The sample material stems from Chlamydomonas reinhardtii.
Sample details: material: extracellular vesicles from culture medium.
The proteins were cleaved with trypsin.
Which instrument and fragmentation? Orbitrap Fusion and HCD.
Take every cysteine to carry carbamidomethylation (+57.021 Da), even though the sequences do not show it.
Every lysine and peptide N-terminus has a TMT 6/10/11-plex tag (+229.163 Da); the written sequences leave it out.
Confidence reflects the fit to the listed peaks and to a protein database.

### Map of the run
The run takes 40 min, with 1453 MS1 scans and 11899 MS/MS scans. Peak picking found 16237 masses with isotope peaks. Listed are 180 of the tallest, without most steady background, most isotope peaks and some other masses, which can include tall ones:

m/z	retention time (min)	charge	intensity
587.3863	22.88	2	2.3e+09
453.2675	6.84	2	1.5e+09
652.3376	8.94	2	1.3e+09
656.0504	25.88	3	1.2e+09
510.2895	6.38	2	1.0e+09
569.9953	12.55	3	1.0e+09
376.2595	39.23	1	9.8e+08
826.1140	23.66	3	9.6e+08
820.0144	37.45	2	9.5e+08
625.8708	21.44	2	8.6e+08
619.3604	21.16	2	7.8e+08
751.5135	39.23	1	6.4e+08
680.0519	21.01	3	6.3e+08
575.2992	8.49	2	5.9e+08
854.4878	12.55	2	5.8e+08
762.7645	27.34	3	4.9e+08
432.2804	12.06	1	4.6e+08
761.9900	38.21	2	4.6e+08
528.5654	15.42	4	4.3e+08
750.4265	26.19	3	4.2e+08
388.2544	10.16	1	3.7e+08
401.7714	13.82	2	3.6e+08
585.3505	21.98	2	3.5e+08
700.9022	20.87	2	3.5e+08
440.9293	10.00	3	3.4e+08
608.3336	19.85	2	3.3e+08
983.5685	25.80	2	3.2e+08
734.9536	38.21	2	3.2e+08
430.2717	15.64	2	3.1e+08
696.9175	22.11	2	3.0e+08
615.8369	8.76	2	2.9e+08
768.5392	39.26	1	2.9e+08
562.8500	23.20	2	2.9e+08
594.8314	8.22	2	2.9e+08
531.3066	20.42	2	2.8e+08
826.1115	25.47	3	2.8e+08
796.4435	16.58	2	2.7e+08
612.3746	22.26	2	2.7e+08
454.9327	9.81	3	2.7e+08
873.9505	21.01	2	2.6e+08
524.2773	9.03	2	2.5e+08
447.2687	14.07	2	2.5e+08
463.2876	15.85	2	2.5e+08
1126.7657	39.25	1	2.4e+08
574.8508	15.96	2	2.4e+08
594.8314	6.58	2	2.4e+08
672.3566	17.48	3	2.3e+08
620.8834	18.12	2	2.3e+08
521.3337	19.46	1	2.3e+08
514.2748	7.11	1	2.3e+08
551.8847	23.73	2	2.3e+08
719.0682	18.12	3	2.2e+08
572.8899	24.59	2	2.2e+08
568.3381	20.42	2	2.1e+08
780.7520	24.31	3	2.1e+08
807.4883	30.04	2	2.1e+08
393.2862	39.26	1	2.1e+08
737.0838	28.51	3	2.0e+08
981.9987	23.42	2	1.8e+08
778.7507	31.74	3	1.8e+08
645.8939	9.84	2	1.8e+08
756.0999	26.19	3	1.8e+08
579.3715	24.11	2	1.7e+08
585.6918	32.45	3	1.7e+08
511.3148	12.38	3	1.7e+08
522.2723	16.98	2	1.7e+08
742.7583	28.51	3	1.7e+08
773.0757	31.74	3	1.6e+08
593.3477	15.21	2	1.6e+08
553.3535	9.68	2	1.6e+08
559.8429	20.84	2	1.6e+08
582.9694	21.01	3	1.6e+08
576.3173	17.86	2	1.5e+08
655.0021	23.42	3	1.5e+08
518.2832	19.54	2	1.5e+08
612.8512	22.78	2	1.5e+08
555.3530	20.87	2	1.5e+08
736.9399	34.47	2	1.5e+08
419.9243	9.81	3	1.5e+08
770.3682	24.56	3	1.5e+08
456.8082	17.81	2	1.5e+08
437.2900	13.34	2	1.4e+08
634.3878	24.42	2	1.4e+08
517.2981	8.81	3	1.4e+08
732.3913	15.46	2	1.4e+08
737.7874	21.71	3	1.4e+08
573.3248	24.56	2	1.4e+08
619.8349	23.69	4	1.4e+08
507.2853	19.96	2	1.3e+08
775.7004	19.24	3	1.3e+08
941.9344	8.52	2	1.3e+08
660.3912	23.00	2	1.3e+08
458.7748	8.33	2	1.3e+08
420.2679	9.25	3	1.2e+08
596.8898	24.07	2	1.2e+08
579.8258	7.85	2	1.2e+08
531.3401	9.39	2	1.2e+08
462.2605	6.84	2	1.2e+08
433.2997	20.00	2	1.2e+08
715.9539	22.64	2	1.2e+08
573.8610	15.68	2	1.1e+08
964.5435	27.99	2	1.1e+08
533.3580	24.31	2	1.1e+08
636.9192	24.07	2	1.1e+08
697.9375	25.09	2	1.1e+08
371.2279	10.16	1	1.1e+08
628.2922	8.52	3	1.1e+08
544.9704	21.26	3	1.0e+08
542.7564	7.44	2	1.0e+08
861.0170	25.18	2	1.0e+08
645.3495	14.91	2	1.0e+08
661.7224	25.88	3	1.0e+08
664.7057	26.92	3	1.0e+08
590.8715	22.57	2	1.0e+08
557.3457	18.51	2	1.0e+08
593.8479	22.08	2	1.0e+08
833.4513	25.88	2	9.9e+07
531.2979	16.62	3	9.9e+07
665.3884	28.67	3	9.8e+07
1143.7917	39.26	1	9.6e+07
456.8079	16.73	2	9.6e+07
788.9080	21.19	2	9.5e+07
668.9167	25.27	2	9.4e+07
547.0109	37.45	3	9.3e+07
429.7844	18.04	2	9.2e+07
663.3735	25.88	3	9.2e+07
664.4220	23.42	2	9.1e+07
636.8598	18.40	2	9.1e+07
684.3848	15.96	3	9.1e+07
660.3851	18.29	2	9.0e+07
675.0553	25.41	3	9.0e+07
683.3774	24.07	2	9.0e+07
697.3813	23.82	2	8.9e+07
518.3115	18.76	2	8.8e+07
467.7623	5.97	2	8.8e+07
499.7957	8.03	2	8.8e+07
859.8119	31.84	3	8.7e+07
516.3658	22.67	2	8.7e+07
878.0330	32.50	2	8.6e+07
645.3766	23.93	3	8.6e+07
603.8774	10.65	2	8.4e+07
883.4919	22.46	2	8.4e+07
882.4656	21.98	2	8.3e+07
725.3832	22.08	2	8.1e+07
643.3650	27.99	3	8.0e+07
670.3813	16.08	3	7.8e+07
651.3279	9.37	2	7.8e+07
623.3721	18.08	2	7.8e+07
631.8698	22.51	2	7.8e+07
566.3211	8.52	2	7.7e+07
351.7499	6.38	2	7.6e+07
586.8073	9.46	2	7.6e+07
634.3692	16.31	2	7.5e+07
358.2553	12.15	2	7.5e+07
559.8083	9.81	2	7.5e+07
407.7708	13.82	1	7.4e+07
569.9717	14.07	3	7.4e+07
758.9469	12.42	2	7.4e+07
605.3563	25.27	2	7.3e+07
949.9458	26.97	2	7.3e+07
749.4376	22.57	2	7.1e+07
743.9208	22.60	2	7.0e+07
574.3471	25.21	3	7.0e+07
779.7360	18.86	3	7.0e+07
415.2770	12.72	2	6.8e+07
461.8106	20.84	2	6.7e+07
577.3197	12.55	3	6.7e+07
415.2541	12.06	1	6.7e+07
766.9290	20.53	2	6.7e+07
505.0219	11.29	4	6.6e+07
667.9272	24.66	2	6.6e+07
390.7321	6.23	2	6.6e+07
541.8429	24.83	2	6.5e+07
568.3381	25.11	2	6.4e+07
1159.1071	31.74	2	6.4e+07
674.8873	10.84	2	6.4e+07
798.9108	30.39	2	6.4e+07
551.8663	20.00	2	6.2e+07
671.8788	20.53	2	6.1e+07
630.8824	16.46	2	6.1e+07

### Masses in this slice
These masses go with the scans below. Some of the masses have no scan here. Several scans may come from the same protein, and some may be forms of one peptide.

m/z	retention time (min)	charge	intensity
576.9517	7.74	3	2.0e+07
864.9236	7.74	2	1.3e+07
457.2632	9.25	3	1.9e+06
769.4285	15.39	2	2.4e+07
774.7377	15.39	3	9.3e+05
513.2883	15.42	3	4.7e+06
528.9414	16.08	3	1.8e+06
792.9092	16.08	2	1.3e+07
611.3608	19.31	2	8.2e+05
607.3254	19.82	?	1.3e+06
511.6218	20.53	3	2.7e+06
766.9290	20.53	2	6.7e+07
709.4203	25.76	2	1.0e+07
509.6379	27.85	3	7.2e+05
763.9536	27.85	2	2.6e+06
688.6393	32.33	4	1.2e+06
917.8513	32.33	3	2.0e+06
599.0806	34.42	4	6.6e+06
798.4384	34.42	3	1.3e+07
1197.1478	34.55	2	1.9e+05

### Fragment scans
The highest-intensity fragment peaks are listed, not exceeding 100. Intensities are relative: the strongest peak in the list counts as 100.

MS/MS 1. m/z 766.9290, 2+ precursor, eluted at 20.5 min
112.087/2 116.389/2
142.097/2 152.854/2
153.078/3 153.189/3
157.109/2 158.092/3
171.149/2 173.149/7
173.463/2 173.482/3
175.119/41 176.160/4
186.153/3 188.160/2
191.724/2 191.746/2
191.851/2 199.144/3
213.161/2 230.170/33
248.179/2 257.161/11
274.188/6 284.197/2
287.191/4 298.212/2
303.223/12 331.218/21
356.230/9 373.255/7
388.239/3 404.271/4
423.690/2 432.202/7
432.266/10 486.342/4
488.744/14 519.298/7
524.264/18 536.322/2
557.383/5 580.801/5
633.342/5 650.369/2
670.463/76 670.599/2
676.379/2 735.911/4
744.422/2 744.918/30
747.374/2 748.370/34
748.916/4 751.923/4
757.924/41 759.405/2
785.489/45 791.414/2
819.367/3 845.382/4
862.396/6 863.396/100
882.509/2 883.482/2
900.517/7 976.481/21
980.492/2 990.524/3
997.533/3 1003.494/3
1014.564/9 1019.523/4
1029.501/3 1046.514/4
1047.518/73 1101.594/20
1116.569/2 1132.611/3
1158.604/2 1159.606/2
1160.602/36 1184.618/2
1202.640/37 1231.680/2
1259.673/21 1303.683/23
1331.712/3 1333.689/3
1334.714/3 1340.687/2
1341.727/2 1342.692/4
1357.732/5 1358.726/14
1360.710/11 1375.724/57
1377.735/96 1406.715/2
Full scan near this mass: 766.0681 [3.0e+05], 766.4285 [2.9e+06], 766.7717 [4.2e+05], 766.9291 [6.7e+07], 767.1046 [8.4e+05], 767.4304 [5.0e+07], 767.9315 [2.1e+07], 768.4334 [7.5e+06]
Call: TTSNDDLAIVVR, 0.99
From: Fungal lipase-type domain-containing protein (CHLRE_09g399400v5, A0A2K3DCY5)
Annotated peaks: 863.396 (b6) | 670.463 (y6) | 1047.518 (b8) | 785.489 (y7) | 757.924 (precursor-H2O^2) | 175.119 (y1) | 1202.640 (y11) | 1160.602 (b9) | 748.370 (b5) | 230.170 (whole tag) | 1259.673 (b10) | 331.218 (b1) | 976.481 (b7) | 1101.594 (y10) | 303.223 (a1) | 257.161 (y2-NH3) | 432.266 (b2) | 1014.564 (y9) | 356.230 (y3-NH3) | 373.255 (y3) | 519.298 (b3) | 900.517 (y8) | 274.188 (y2) | 633.342 (b4) | 557.383 (y5) | 404.271 (a2) | 1019.523 (a8) | 486.342 (y4) | 845.382 (b6-H2O) | 997.533 (y9-NH3) | 199.144 (internal-VV) | 1029.501 (b8-H2O) | 158.092 (y1-NH3) | 1132.611 (a9) | 213.161 (internal-IV) | 882.509 (y8-H2O) | 1231.680 (a10) | 171.149 (internal-VV-CO) | 284.197 (internal-AIV) | 298.212 (internal-LAI) | 112.087 (imm. R-NH3) | 157.109 (y1-H2O)

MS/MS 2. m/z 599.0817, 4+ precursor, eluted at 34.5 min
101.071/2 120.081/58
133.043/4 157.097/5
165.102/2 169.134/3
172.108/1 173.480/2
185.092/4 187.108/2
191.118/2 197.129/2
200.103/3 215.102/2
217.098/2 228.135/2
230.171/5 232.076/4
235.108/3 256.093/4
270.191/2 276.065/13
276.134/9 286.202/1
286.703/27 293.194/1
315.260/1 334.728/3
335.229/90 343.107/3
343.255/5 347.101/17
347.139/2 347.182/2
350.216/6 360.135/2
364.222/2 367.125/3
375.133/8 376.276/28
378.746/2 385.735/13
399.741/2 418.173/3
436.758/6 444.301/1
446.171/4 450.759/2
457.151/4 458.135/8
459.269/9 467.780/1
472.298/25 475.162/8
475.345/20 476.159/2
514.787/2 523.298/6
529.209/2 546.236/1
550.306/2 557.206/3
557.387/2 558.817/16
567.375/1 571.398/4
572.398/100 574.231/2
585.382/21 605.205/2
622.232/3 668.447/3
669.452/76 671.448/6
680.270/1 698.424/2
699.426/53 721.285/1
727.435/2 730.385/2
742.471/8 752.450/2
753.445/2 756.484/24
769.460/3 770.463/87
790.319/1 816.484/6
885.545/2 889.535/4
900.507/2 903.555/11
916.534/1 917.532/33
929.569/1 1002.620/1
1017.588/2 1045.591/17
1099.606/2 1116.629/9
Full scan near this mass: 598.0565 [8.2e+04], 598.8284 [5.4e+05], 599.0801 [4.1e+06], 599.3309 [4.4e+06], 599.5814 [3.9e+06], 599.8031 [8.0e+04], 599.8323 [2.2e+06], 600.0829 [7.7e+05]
Call: IEINAFQACDVFSPPVK, 0.99
From: Pherophorin domain-containing protein (CHLRE_17g717850v5, A0A2K3CQ34)
Annotated peaks: 572.398 (y3) | 335.229 (y4^2) | 770.463 (b5) | 669.452 (y4) | 120.081 (imm. F) | 699.426 (b4) | 917.532 (b6) | 376.276 (y1) | 286.703 (y3^2) | 472.298 (b2) | 756.484 (y5) | 585.382 (b3) | 475.345 (y2) | 1045.591 (b7) | 347.101 (internal-ACD) | 276.065 (internal-CD) | 903.555 (y6) | 1116.629 (b8) | 276.134 (internal-FQ) | 475.162 (internal-QACD) | 375.133 (internal-CDV) | 742.471 (a5) | 157.097 (internal-SP-CO) | 230.171 (whole tag) | 343.255 (b1) | 232.076 (internal-AC) | 185.092 (internal-SP) | 446.171 (internal-ACDV) | 889.535 (a6) | 133.043 (imm. C(cam)) | 169.134 (internal-PV-CO) | 235.108 (internal-FS) | 200.103 (internal-QA) | 900.507 (b6-NH3) | 885.545 (y6-H2O) | 228.135 (internal-IN) | 557.387 (a3) | 187.108 (internal-DV-CO) | 752.450 (b5-H2O) | 378.746 (y5^2) | 101.071 (imm. Q) | 360.135 (internal-QAC) | 730.385 (y11-NH3^2) | 1099.606 (b8-NH3) | 217.098 (internal-FS-H2O) | 197.129 (internal-PV) | 215.102 (internal-DV) | 1002.620 (y7) | 172.108 (internal-QA-CO) | 567.375 (b3-H2O) | 444.301 (a2) | 315.260 (a1)

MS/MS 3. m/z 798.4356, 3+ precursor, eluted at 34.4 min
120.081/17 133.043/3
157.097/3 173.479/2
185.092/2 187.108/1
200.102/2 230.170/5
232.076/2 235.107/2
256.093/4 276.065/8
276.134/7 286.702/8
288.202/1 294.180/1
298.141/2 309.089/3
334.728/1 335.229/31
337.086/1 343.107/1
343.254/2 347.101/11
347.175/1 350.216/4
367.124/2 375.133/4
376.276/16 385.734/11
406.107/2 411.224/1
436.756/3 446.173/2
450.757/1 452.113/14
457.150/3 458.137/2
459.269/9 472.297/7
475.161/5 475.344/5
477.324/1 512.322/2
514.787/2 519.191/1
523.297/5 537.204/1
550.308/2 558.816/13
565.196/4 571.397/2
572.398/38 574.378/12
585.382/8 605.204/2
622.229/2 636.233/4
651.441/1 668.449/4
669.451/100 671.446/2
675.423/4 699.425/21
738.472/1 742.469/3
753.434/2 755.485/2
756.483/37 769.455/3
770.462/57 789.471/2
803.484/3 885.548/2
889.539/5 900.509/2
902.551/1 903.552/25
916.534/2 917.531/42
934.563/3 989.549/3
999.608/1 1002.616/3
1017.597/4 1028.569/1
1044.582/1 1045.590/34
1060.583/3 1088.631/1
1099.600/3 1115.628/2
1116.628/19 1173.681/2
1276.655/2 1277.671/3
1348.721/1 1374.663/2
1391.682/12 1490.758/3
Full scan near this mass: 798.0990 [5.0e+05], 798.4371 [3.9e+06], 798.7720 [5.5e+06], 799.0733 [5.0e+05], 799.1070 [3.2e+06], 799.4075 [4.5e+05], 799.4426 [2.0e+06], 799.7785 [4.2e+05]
The same neutral mass as scan 2, in a different charge state and at about the same time. Recurring here: scan 2's y2, y3, y3^2, y4, y4^2, y5, y6 and y7.
Call: IEINAFQACDVFSPPVK, 0.99
From: Pherophorin domain-containing protein (CHLRE_17g717850v5, A0A2K3CQ34)
Annotated peaks: 669.451 (y4) | 770.462 (b5) | 917.531 (b6) | 572.398 (y3) | 756.483 (y5) | 1045.590 (b7) | 335.229 (y4^2) | 903.552 (y6) | 699.425 (b4) | 1116.628 (b8) | 120.081 (imm. F) | 376.276 (y1) | 1391.682 (b10) | 347.101 (internal-ACD) | 286.702 (y3^2) | 585.382 (b3) | 276.065 (internal-CD) | 276.134 (internal-FQ) | 472.297 (b2) | 475.344 (y2) | 230.170 (whole tag) | 475.161 (internal-QACD) | 889.539 (a6) | 375.133 (internal-CDV) | 1017.597 (a7) | 742.469 (a5) | 133.043 (imm. C(cam)) | 1277.671 (y9) | 157.097 (internal-SP-CO) | 1490.758 (b11) | 1002.616 (y7) | 1099.600 (b8-NH3) | 232.076 (internal-AC) | 185.092 (internal-SP) | 885.548 (y6-H2O) | 343.254 (b1) | 1276.655 (b9) | 753.434 (b5-NH3) | 900.509 (b6-NH3) | 446.173 (internal-ACDV) | 200.102 (internal-QA) | 235.107 (internal-FS) | 1374.663 (b10-NH3) | 347.175 (internal-AFQ) | 1348.721 (y10) | 1088.631 (a8) | 294.180 (internal-PPV) | 738.472 (y5-H2O) | 1028.569 (b7-NH3) | 651.441 (y4-H2O)

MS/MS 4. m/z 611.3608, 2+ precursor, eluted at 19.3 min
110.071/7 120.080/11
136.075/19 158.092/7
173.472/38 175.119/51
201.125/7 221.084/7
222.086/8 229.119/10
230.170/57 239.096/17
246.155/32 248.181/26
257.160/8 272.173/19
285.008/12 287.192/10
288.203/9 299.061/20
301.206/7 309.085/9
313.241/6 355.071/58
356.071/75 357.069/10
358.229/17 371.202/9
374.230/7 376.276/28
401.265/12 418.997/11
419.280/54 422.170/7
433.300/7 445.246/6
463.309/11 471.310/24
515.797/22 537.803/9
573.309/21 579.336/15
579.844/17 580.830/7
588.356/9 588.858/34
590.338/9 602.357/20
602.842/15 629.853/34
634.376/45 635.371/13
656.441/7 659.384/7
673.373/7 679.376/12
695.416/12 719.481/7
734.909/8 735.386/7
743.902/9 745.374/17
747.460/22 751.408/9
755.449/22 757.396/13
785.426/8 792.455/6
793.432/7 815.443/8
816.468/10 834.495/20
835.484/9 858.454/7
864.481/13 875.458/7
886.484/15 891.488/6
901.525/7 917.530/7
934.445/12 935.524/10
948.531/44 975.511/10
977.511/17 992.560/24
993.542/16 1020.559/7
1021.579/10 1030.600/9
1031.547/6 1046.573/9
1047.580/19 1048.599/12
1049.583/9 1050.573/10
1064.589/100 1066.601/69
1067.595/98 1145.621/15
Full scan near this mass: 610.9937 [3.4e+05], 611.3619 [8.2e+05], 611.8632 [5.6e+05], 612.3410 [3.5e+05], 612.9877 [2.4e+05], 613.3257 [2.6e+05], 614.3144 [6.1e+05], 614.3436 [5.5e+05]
Call: GALYLSNVR, 0.99
From: PH domain-containing protein (CHLRE_03g189100v5, A8IRS9)
Annotated peaks: 230.170 (whole tag) | 175.119 (y1) | 634.376 (b4) | 948.531 (b7) | 471.310 (b3) | 747.460 (b5) | 834.495 (b6) | 602.357 (precursor-H2O^2) | 136.075 (imm. Y) | 358.229 (b2) | 602.842 (precursor-NH3^2) | 864.481 (y7) | 816.468 (b6-H2O) | 935.524 (y8) | 287.192 (b1) | 751.408 (y6) | 588.356 (y5) | 371.202 (y3-NH3) | 257.160 (y2-NH3) | 158.092 (y1-NH3) | 917.530 (y8-H2O)

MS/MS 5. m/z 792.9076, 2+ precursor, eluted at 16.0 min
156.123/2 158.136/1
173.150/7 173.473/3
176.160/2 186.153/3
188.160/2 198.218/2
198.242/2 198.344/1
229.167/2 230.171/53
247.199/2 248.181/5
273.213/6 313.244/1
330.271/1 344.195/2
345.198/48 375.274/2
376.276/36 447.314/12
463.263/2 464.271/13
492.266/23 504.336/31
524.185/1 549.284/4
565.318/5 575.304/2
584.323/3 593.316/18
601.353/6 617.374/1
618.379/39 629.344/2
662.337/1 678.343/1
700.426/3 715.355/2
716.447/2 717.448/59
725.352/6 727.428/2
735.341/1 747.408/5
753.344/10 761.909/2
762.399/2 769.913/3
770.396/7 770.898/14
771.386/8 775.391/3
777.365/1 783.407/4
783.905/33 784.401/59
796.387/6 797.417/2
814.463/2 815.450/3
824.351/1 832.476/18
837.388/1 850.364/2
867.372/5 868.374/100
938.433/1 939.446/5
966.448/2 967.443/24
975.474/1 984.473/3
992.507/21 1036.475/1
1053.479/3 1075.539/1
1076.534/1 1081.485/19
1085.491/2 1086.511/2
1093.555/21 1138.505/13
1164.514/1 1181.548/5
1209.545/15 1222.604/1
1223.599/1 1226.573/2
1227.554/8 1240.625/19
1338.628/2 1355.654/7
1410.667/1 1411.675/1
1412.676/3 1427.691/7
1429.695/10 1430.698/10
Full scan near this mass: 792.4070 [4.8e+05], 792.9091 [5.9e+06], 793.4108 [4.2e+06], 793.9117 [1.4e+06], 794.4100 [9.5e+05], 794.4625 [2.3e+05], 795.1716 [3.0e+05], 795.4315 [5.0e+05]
Call: DFTCDVNGAK, 0.99
From: Fungal lipase-type domain-containing protein (CHLRE_09g399400v5, A0A2K3DCY5)
Annotated peaks: 868.374 (b5) | 717.448 (y5) | 784.401 (precursor-NH3^2) | 230.171 (whole tag) | 345.198 (b1) | 618.379 (y4) | 376.276 (y1) | 783.905 (precursor-H2O^2) | 504.336 (y3) | 967.443 (b6) | 492.266 (b2) | 992.507 (y7) | 1093.555 (y8) | 1240.625 (y9) | 1081.485 (b7) | 593.316 (b3) | 832.476 (y6) | 1209.545 (b9) | 464.271 (a2) | 1138.505 (b8) | 447.314 (y2) | 753.344 (b4) | 601.353 (y4-NH3) | 725.352 (a4) | 565.318 (a3) | 939.446 (a6) | 1181.548 (a9) | 700.426 (y5-NH3) | 815.450 (y6-NH3) | 850.364 (b5-H2O) | 814.463 (y6-H2O) | 575.304 (b3-H2O) | 975.474 (y7-NH3) | 1223.599 (y9-NH3) | 1076.534 (y8-NH3) | 524.185 (internal-FTCD) | 1075.539 (y8-H2O) | 1222.604 (y9-H2O) | 735.341 (b4-H2O)

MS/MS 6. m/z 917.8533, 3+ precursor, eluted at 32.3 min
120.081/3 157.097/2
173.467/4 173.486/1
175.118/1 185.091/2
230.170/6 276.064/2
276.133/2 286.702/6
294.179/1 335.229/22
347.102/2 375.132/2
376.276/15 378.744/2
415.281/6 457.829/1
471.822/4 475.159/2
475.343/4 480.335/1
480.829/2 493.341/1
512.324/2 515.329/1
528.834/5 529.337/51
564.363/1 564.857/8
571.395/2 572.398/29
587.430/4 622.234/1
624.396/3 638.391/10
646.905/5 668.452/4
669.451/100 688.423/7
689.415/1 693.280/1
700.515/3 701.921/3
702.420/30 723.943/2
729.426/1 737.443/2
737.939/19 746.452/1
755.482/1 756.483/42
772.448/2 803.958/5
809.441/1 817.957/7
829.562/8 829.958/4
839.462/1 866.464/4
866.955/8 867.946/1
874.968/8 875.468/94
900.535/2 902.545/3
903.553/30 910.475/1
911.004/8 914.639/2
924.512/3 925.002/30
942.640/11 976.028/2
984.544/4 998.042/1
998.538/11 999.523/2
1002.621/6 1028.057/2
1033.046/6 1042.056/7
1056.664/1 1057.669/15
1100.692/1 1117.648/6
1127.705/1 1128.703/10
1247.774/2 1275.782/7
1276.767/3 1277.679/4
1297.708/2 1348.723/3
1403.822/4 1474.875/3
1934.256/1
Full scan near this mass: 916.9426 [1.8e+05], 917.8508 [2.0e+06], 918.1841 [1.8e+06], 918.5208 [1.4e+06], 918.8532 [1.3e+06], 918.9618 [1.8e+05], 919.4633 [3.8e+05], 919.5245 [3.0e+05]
Against scan 2, this peptide measures about 358.24 Da heavier. The peaks in common include scan 2's y3, y3^2, y4, y4^2, y5, y5^2, y6 and y7. Moved by the same mass: that scan's b4 to 1057.669 (b5 here), b5 to 1128.703 (b6 here), b6 to 1275.782 (b7 here), b7 to 1403.822 (b8 here), b8 to 1474.875 (b9 here).
Call: KIEIN[Deamidated]AFQACDVFSPPVK, 0.99
From: Pherophorin domain-containing protein (CHLRE_17g717850v5, A0A2K3CQ34)
Annotated peaks: 669.451 (y4) | 875.468 (b11^2) | 529.337 (b5^2) | 756.483 (y5) | 702.420 (b8^2) | 903.553 (y6) | 925.002 (b12^2) | 572.398 (y3) | 335.229 (y4^2) | 737.939 (b9^2) | 376.276 (y1) | 1057.669 (b5) | 998.538 (b13^2) | 942.640 (b4) | 1128.703 (b6) | 638.391 (b7^2) | 564.857 (b6^2) | 829.562 (b3) | 866.955 (b11-NH3^2) | 1042.056 (b14^2) | 817.957 (b10^2) | 1275.782 (b7) | 1002.621 (y7) | 230.170 (whole tag) | 415.281 (b3^2) | 1033.046 (b14-H2O^2) | 286.702 (y3^2) | 1117.648 (y8) | 475.343 (y2) | 587.430 (b1) | 471.822 (b4^2) | 1277.679 (y9) | 1403.822 (b8) | 866.464 (b11-H2O^2) | 1348.723 (y10) | 700.515 (b2) | 1474.875 (b9) | 120.081 (imm. F) | 347.102 (internal-ACD) | 1247.774 (a7) | 276.064 (internal-CD) | 276.133 (internal-FQ) | 375.132 (internal-CDV) | 157.097 (internal-SP-CO) | 475.159 (internal-QACD) | 378.744 (y5^2) | 185.091 (internal-SP) | 294.179 (internal-PPV) | 809.441 (b10-NH3^2) | 729.426 (b9-NH3^2)

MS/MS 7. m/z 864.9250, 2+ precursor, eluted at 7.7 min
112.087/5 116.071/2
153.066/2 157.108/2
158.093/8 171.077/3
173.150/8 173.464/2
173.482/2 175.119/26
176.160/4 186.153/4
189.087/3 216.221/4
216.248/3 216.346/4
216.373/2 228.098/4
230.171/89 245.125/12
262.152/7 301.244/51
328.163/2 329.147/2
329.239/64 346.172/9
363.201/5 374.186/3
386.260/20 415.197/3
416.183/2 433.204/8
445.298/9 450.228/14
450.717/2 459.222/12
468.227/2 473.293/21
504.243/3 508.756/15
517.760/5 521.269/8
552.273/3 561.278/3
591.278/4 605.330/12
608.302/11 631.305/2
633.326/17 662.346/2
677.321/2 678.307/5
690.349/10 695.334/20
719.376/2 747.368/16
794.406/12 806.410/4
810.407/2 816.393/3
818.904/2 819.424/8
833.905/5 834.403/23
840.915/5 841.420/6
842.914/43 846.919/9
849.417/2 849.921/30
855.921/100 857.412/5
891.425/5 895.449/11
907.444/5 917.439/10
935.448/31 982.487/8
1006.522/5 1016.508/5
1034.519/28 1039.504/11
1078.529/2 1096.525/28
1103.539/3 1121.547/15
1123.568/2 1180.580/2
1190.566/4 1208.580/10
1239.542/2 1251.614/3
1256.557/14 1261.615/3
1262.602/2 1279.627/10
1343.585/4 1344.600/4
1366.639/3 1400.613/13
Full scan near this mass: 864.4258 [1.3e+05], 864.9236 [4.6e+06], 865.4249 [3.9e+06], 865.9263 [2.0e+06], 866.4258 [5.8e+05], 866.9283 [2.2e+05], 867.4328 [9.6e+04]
Call: VGSCGGSTVSSASTSR, 0.99
From: Fungal lipase-type domain-containing protein (CHLRE_09g399400v5, A0A2K3DCY5)
Annotated peaks: 855.921 (precursor-H2O^2) | 230.171 (whole tag) | 329.239 (b1) | 301.244 (a1) | 935.448 (b8) | 1034.519 (b9) | 1096.525 (y12) | 175.119 (y1) | 834.403 (b7) | 473.293 (b3) | 695.334 (y7) | 386.260 (b2) | 633.326 (b4) | 747.368 (b6) | 1121.547 (b10) | 450.228 (y4) | 1256.557 (y13) | 1400.613 (y15) | 794.406 (y8) | 605.330 (a4) | 245.125 (y2-NH3) | 608.302 (y6) | 895.449 (y9) | 1039.504 (y11) | 1279.627 (b12) | 1208.580 (b11) | 690.349 (b5) | 917.439 (b8-H2O) | 445.298 (a3) | 346.172 (y3-NH3) | 433.204 (y4-NH3) | 521.269 (y5) | 158.093 (y1-NH3) | 982.487 (y10) | 262.152 (y2) | 1006.522 (a9) | 363.201 (y3) | 678.307 (y7-NH3) | 112.087 (imm. R-NH3) | 1016.508 (b9-H2O) | 1190.566 (b11-H2O) | 1344.600 (y14 M+1) | 806.410 (a7) | 1343.585 (y14) | 591.278 (y6-NH3) | 1103.539 (b10-H2O) | 1366.639 (b13) | 171.077 (internal-ST-H2O) | 504.243 (y5-NH3) | 1261.615 (b12-H2O) | 816.393 (b7-H2O) | 189.087 (internal-ST) | 1180.580 (a11) | 157.108 (y1-H2O) | 677.321 (y7-H2O) | 719.376 (a6)

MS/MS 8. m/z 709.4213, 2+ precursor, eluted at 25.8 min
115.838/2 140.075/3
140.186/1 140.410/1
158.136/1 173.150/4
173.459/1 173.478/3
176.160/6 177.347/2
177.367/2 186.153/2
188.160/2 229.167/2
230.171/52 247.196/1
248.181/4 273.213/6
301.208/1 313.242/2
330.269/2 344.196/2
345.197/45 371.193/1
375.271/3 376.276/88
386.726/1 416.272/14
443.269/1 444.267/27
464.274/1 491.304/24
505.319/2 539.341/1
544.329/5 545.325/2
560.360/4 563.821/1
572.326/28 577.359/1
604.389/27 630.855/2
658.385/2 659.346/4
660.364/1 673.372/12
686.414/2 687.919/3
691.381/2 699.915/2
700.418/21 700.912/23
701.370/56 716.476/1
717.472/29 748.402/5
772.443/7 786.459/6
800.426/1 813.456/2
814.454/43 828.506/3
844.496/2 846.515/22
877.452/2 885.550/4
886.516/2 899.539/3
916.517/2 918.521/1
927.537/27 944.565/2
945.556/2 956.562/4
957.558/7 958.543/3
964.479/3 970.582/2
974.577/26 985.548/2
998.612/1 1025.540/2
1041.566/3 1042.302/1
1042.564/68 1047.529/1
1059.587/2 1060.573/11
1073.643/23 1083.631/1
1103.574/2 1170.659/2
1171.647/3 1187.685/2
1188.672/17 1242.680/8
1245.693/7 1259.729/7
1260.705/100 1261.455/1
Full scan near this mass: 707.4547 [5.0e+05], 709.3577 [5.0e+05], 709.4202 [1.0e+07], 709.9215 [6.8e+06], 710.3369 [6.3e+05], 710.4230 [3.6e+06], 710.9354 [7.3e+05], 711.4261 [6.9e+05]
Call: DVQELLDK, 0.99
From: V-type proton ATPase subunit (CHLRE_03g176250v5, A8IDY0)
Annotated peaks: 376.276 (y1) | 1042.564 (b7) | 701.370 (b4) | 230.171 (whole tag) | 345.197 (b1) | 814.454 (b5) | 717.472 (y4) | 572.326 (b3) | 604.389 (y3) | 927.537 (b6) | 444.267 (b2) | 974.577 (y6) | 491.304 (y2) | 700.912 (precursor-NH3^2) | 1073.643 (y7) | 846.515 (y5) | 700.418 (precursor-H2O^2) | 416.272 (a2) | 673.372 (a4) | 786.459 (a5) | 544.329 (a3) | 956.562 (y6-H2O) | 828.506 (y5-H2O) | 899.539 (a6) | 1025.540 (b7-NH3) | 371.193 (internal-QEL)

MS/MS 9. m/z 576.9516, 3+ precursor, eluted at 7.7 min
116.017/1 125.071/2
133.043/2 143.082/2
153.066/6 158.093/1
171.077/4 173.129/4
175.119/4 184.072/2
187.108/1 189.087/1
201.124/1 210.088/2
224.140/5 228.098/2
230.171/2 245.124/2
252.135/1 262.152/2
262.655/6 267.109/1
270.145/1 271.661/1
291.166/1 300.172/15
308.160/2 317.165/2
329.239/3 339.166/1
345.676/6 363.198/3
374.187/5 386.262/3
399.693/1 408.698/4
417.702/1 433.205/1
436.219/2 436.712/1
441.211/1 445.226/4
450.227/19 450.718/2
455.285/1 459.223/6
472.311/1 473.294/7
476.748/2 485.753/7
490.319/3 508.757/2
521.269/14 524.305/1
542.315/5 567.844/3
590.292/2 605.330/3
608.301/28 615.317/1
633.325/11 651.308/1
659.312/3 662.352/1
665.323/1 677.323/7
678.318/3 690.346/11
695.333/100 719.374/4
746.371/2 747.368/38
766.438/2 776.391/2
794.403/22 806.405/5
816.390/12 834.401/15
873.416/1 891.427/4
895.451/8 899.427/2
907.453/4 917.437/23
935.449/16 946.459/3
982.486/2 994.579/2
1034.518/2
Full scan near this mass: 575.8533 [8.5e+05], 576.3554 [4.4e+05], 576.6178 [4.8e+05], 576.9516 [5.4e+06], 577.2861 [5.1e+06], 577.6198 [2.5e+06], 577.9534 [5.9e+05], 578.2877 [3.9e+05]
The same neutral mass as scan 7, in a different charge state and at about the same time. The peaks in common include scan 7's y2, y3, y5, y6, y7, y8, y9 and y10.
Call: VGSCGGSTVSSASTSR, 0.99
From: Fungal lipase-type domain-containing protein (CHLRE_09g399400v5, A0A2K3DCY5)
Annotated peaks: 695.333 (y7) | 747.368 (b6) | 608.301 (y6) | 917.437 (b8-H2O) | 794.403 (y8) | 935.449 (b8) | 834.401 (b7) | 521.269 (y5) | 816.390 (b7-H2O) | 633.325 (b4) | 690.346 (b5) | 895.451 (y9) | 677.323 (y7-H2O) | 473.294 (b3) | 806.405 (a7) | 171.077 (internal-ST-H2O) | 173.129 (internal-TV-CO) | 907.453 (a8) | 175.119 (y1) | 719.374 (a6) | 363.198 (y3) | 386.262 (b2) | 605.330 (a4) | 329.239 (b1) | 776.391 (y8-H2O) | 245.124 (y2-NH3) | 982.486 (y10) | 262.152 (y2) | 230.171 (whole tag) | 1034.518 (b9) | 590.292 (y6-H2O) | 133.043 (imm. C(cam)) | 455.285 (b3-H2O) | 201.124 (internal-TV) | 187.108 (internal-VS) | 433.205 (y4-NH3) | 339.166 (y7-H2O^2) | 615.317 (b4-H2O) | 662.352 (a5) | 252.135 (y5-H2O^2) | 158.093 (y1-NH3) | 189.087 (internal-ST)

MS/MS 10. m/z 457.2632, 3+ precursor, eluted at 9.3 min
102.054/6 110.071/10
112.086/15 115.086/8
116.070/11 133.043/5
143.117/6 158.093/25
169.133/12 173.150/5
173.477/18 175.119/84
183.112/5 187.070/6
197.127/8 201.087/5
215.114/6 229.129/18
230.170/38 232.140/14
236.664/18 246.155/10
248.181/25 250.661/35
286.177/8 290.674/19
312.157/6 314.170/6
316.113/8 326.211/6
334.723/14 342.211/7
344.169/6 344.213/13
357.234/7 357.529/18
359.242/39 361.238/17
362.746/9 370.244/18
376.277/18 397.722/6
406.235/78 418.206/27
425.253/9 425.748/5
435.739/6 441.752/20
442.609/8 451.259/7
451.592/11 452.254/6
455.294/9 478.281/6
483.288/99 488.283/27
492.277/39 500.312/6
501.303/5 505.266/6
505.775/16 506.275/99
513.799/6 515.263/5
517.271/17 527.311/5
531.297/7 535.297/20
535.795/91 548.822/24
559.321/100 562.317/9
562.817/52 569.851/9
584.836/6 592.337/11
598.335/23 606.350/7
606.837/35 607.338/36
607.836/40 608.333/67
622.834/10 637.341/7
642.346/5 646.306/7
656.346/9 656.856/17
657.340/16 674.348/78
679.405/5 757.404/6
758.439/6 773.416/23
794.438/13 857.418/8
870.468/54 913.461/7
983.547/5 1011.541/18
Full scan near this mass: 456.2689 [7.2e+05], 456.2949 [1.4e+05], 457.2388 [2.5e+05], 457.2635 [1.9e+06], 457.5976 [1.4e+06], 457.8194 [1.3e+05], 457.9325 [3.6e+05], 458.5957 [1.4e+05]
Call: NRPVDAELAR, 0.99
From: MGS-like domain-containing protein (CHLRE_12g537581v5, A0A2K3D597)
Annotated peaks: 559.321 (y5) | 483.288 (b2-NH3) | 506.275 (b7^2) | 175.119 (y1) | 406.235 (b5^2) | 674.348 (y6) | 870.468 (y8) | 562.817 (b8^2) | 359.242 (y3) | 230.170 (whole tag) | 250.661 (b2^2) | 488.283 (y4) | 158.093 (y1-NH3) | 598.335 (b9^2) | 773.416 (y7) | 441.752 (b6^2) | 290.674 (b3-NH3^2) | 229.129 (y2-NH3) | 1011.541 (b7) | 112.086 (imm. R-NH3) | 344.213 (b1) | 794.438 (b5-NH3) | 169.133 (internal-PV-CO) | 451.592 (precursor-NH3^3) | 246.155 (y2) | 316.113 (internal-DAE) | 197.127 (internal-PV) | 342.211 (y3-NH3) | 451.259 (precursor-H2O^3) | 500.312 (b2) | 435.739 (y8^2) | 312.157 (internal-PVD) | 397.722 (b5-NH3^2) | 187.070 (internal-DA) | 102.054 (imm. E) | 314.170 (internal-AEL) | 679.405 (b4-NH3) | 201.087 (internal-AE) | 983.547 (a7)

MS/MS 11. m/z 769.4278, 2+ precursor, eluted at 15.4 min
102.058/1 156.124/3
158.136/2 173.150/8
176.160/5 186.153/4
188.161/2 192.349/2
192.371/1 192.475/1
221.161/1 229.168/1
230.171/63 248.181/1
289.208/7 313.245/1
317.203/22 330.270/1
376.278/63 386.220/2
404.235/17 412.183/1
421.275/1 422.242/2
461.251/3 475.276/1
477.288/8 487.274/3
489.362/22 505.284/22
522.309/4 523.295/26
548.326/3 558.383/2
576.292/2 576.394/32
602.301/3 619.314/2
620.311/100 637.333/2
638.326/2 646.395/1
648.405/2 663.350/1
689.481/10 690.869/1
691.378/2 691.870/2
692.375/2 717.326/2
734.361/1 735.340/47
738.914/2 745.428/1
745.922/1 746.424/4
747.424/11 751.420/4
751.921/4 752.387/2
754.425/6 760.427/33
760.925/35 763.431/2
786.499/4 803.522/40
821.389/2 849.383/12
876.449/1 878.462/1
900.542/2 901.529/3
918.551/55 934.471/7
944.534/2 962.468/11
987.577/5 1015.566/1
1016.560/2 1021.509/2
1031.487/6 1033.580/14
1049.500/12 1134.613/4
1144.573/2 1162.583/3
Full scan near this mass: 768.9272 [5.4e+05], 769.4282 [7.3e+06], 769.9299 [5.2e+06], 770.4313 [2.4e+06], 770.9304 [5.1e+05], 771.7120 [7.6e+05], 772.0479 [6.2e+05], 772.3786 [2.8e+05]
Call: SSTN[Deamidated]DNLSIK, 0.99
From: Fungal lipase-type domain-containing protein (CHLRE_09g399400v5, A0A2K3DCY5)
Annotated peaks: 620.311 (b4) | 376.278 (y1) | 230.171 (whole tag) | 918.551 (y6) | 735.340 (b5) | 803.522 (y5) | 760.925 (precursor-H2O^2 M+1) | 760.427 (precursor-H2O^2) | 576.394 (y3) | 317.203 (b1) | 489.362 (y2) | 505.284 (b3) | 404.235 (b2) | 1033.580 (y7) | 849.383 (b6) | 1049.500 (b8) | 962.468 (b7) | 689.481 (y4) | 477.288 (a3) | 289.208 (a1) | 934.471 (a7) | 1031.487 (b8-H2O) | 786.499 (y5-NH3) | 487.274 (b3-H2O) | 1162.583 (b9) | 901.529 (y6-NH3) | 602.301 (b4-H2O) | 1021.509 (a8) | 900.542 (y6-H2O) | 717.326 (b5-H2O) | 1016.560 (y7-NH3) | 1144.573 (b9-H2O) | 821.389 (a6) | 558.383 (y3-H2O) | 1015.566 (y7-H2O)

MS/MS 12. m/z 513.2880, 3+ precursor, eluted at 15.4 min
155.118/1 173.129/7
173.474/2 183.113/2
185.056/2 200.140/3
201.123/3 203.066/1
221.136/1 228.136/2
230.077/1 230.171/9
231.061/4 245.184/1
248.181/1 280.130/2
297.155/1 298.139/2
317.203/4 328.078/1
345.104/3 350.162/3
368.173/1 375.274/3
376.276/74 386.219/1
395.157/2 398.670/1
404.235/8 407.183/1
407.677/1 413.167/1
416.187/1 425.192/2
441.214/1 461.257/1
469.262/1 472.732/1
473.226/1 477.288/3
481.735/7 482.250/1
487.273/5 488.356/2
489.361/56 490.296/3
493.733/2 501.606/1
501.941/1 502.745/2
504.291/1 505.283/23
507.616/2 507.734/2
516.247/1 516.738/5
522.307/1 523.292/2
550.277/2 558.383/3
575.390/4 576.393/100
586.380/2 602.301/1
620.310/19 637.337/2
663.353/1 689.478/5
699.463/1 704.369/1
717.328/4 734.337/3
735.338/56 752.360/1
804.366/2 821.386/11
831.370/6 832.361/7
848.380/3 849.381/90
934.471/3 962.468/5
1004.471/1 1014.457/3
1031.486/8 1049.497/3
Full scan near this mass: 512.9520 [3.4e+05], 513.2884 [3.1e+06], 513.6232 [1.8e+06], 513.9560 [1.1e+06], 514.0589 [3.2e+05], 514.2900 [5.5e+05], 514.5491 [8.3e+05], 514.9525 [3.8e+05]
Same neutral mass as scan 11, at another charge and at about the same time. Recurring here: scan 11's b5, b6, b7, b8, y1, y2, y3 and y4.
Call: SSTN[Deamidated]DNLSIK, 0.99
From: Fungal lipase-type domain-containing protein (CHLRE_09g399400v5, A0A2K3DCY5)
Annotated peaks: 576.393 (y3) | 849.381 (b6) | 376.276 (y1) | 489.361 (y2) | 735.338 (b5) | 505.283 (b3) | 620.310 (b4) | 821.386 (a6) | 230.171 (whole tag) | 1031.486 (b8-H2O) | 404.235 (b2) | 173.129 (internal-LS-CO) | 832.361 (b6-NH3) | 831.370 (b6-H2O) | 689.478 (y4) | 487.273 (b3-H2O) | 962.468 (b7) | 231.061 (internal-N[Deamidated]D) | 317.203 (b1) | 717.328 (b5-H2O) | 934.471 (a7) | 558.383 (y3-H2O) | 477.288 (a3) | 200.140 (internal-NL-CO) | 1049.497 (b8) | 201.123 (internal-LS) | 345.104 (internal-N[Deamidated]DN) | 183.113 (internal-LS-H2O) | 507.616 (precursor-NH3^3) | 228.136 (internal-NL) | 602.301 (b4-H2O) | 203.066 (internal-N[Deamidated]D-CO) | 245.184 (y2^2) | 230.077 (internal-DN)

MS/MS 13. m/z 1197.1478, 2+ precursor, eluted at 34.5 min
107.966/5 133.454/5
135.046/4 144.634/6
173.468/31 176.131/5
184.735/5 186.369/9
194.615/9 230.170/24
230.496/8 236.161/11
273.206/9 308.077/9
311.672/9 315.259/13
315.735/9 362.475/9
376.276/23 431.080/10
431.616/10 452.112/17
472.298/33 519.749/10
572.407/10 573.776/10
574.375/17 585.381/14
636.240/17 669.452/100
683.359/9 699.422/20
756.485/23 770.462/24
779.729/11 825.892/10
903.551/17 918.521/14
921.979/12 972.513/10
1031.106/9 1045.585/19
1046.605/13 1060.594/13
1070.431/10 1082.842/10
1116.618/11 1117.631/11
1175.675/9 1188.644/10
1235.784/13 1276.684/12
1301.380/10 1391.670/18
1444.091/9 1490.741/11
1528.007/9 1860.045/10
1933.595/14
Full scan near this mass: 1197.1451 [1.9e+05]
The same neutral mass as scan 3, at another charge and at about the same time. The peaks in common include scan 3's b8, b10, b11, y1, y3, y4, y5 and y6.
Call: IEINAFQACDVFSPPVK, 0.99
From: Pherophorin domain-containing protein (CHLRE_17g717850v5, A0A2K3CQ34)
Annotated peaks: 669.452 (y4) | 472.298 (b2) | 230.170 (whole tag) | 770.462 (b5) | 376.276 (y1) | 756.485 (y5) | 699.422 (b4) | 1045.585 (b7) | 1391.670 (b10) | 903.551 (y6) | 585.381 (b3) | 315.259 (a1) | 1117.631 (y8) | 1116.618 (b8) | 1490.741 (b11) | 572.407 (y3) | 1188.644 (precursor-NH3^2)

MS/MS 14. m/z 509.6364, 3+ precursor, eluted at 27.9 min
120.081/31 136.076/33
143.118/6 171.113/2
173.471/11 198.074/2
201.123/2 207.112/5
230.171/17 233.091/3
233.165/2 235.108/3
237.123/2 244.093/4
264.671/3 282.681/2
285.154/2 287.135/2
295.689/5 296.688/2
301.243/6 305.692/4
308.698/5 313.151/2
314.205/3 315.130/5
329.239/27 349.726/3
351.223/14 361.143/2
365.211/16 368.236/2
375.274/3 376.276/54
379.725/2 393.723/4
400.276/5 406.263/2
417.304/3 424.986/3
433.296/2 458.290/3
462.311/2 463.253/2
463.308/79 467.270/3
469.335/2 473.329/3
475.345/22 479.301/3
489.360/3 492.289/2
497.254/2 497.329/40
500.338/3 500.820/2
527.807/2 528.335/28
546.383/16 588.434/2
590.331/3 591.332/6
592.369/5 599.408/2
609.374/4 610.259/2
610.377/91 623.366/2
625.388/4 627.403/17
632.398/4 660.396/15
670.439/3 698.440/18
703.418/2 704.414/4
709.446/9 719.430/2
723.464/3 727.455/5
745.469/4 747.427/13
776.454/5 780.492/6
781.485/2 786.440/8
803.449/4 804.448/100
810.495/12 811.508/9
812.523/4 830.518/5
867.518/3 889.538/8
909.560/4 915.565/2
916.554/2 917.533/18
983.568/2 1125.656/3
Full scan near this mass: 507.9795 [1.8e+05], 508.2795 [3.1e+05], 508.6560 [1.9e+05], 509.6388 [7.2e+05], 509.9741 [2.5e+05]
Call: VPAYSGIFSK, 0.99
From: V-type proton ATPase subunit (CHLRE_03g176250v5, A8IDY0)
Annotated peaks: 804.448 (b6) | 610.377 (y3) | 463.308 (y2) | 376.276 (y1) | 497.329 (b3) | 136.076 (imm. Y) | 120.081 (imm. F) | 329.239 (b1) | 917.533 (b7) | 230.171 (whole tag) | 660.396 (b4) | 747.427 (b5) | 889.538 (a7) | 786.440 (b6-H2O) | 780.492 (y5) | 301.243 (a1) | 143.118 (internal-GI-CO) | 591.332 (y9-NH3^2) | 592.369 (y3-H2O) | 207.112 (internal-AY-CO) | 776.454 (a6) | 632.398 (a4) | 305.692 (y3^2) | 235.108 (internal-AY) | 723.464 (y4) | 867.518 (y6) | 719.430 (a5) | 171.113 (internal-GI) | 296.688 (y3-H2O^2) | 469.335 (a3)

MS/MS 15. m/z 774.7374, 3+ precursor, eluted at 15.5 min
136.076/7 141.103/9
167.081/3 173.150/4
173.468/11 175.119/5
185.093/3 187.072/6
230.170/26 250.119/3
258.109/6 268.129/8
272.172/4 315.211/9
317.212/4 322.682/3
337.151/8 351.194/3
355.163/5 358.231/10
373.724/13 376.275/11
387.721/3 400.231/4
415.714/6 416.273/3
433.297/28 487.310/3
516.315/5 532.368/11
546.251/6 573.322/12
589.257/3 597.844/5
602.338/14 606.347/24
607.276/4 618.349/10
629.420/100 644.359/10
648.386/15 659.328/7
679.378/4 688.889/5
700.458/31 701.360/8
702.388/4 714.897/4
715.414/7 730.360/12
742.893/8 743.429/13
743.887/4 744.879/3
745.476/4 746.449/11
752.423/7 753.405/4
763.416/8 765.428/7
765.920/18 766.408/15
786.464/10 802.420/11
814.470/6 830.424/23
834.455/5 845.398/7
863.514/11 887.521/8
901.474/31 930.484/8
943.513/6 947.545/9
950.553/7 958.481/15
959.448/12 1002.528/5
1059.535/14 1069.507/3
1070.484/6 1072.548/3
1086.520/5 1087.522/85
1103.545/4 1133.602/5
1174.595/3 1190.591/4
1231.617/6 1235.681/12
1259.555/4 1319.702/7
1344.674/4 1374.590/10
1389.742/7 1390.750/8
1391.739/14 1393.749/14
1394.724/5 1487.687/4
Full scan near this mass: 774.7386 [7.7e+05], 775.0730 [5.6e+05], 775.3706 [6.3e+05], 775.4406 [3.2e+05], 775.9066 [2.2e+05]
Call: SAGQAGEAGEPSTSYAPVGK, 0.99
From: Uncharacterized protein (CHLRE_16g649350v5, A0A2K3CST8)
Annotated peaks: 629.420 (y4) | 1087.522 (b10) | 901.474 (b8) | 700.458 (y5) | 433.297 (y2) | 230.170 (whole tag) | 830.424 (b7) | 958.481 (b9) | 1059.535 (a10) | 1235.681 (y10) | 573.322 (b4) | 376.275 (y1) | 863.514 (y6) | 532.368 (y3) | 802.420 (y14-H2O^2) | 618.349 (y10^2) | 644.359 (b5) | 315.211 (y4^2) | 930.484 (y17-H2O^2) | 950.553 (y7) | 136.076 (imm. Y) | 258.109 (internal-AGE) | 1070.484 (b10-NH3) | 187.072 (internal-GE) | 355.163 (internal-AGEP) | 607.276 (internal-PSTSYA) | 416.273 (y2-NH3) | 1069.507 (b10-H2O) | 167.081 (internal-PS-H2O) | 185.093 (internal-PS)

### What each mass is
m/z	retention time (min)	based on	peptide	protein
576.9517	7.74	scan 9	VGSCGGSTVSSASTSR	Fungal lipase-type domain-containing protein (A0A2K3DCY5)
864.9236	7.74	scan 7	VGSCGGSTVSSASTSR	Fungal lipase-type domain-containing protein (A0A2K3DCY5)
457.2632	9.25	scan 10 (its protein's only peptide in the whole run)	NRPVDAELAR	MGS-like domain-containing protein (A0A2K3D597) (rests on one peptide)
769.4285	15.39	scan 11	SSTN[Deamidated]DNLSIK	Fungal lipase-type domain-containing protein (A0A2K3DCY5)
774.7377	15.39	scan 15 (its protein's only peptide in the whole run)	SAGQAGEAGEPSTSYAPVGK	Uncharacterized protein (A0A2K3CST8) (rests on one peptide)
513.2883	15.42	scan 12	SSTN[Deamidated]DNLSIK	Fungal lipase-type domain-containing protein (A0A2K3DCY5)
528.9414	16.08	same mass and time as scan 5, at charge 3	DFTCDVNGAK	Fungal lipase-type domain-containing protein (A0A2K3DCY5)
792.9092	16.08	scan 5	DFTCDVNGAK	Fungal lipase-type domain-containing protein (A0A2K3DCY5)
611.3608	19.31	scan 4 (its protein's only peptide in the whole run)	GALYLSNVR	PH domain-containing protein (A8IRS9) (rests on one peptide)
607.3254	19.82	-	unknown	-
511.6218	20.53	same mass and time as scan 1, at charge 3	TTSNDDLAIVVR	Fungal lipase-type domain-containing protein (A0A2K3DCY5)
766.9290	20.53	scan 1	TTSNDDLAIVVR	Fungal lipase-type domain-containing protein (A0A2K3DCY5)
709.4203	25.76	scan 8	DVQELLDK	V-type proton ATPase subunit (A8IDY0)
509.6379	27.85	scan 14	VPAYSGIFSK	V-type proton ATPase subunit (A8IDY0)
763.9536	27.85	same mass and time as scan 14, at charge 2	VPAYSGIFSK	V-type proton ATPase subunit (A8IDY0)
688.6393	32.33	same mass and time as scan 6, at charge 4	KIEIN[Deamidated]AFQACDVFSPPVK	Pherophorin domain-containing protein (A0A2K3CQ34)
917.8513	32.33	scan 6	KIEIN[Deamidated]AFQACDVFSPPVK	Pherophorin domain-containing protein (A0A2K3CQ34)
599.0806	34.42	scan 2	IEINAFQACDVFSPPVK	Pherophorin domain-containing protein (A0A2K3CQ34)
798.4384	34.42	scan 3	IEINAFQACDVFSPPVK	Pherophorin domain-containing protein (A0A2K3CQ34)
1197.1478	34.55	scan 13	IEINAFQACDVFSPPVK	Pherophorin domain-containing protein (A0A2K3CQ34)

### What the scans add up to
- Scans 1, 5, 7, 9, 11 and 12: 4 peptides of Fungal lipase-type domain-containing protein (CHLRE_09g399400v5, A0A2K3DCY5). These scans cover residues 221-248, 327-336 and 344-353 of its 1195 residues.
- Scans 2, 3, 6 and 13: 2 peptides of Pherophorin domain-containing protein (CHLRE_17g717850v5, A0A2K3CQ34). These scans cover residues 83-100 of its 603 residues.
- Scans 8 and 14: 2 peptides of V-type proton ATPase subunit (CHLRE_03g176250v5, A8IDY0). These scans cover residues 121-128 and 271-280 of its 351 residues.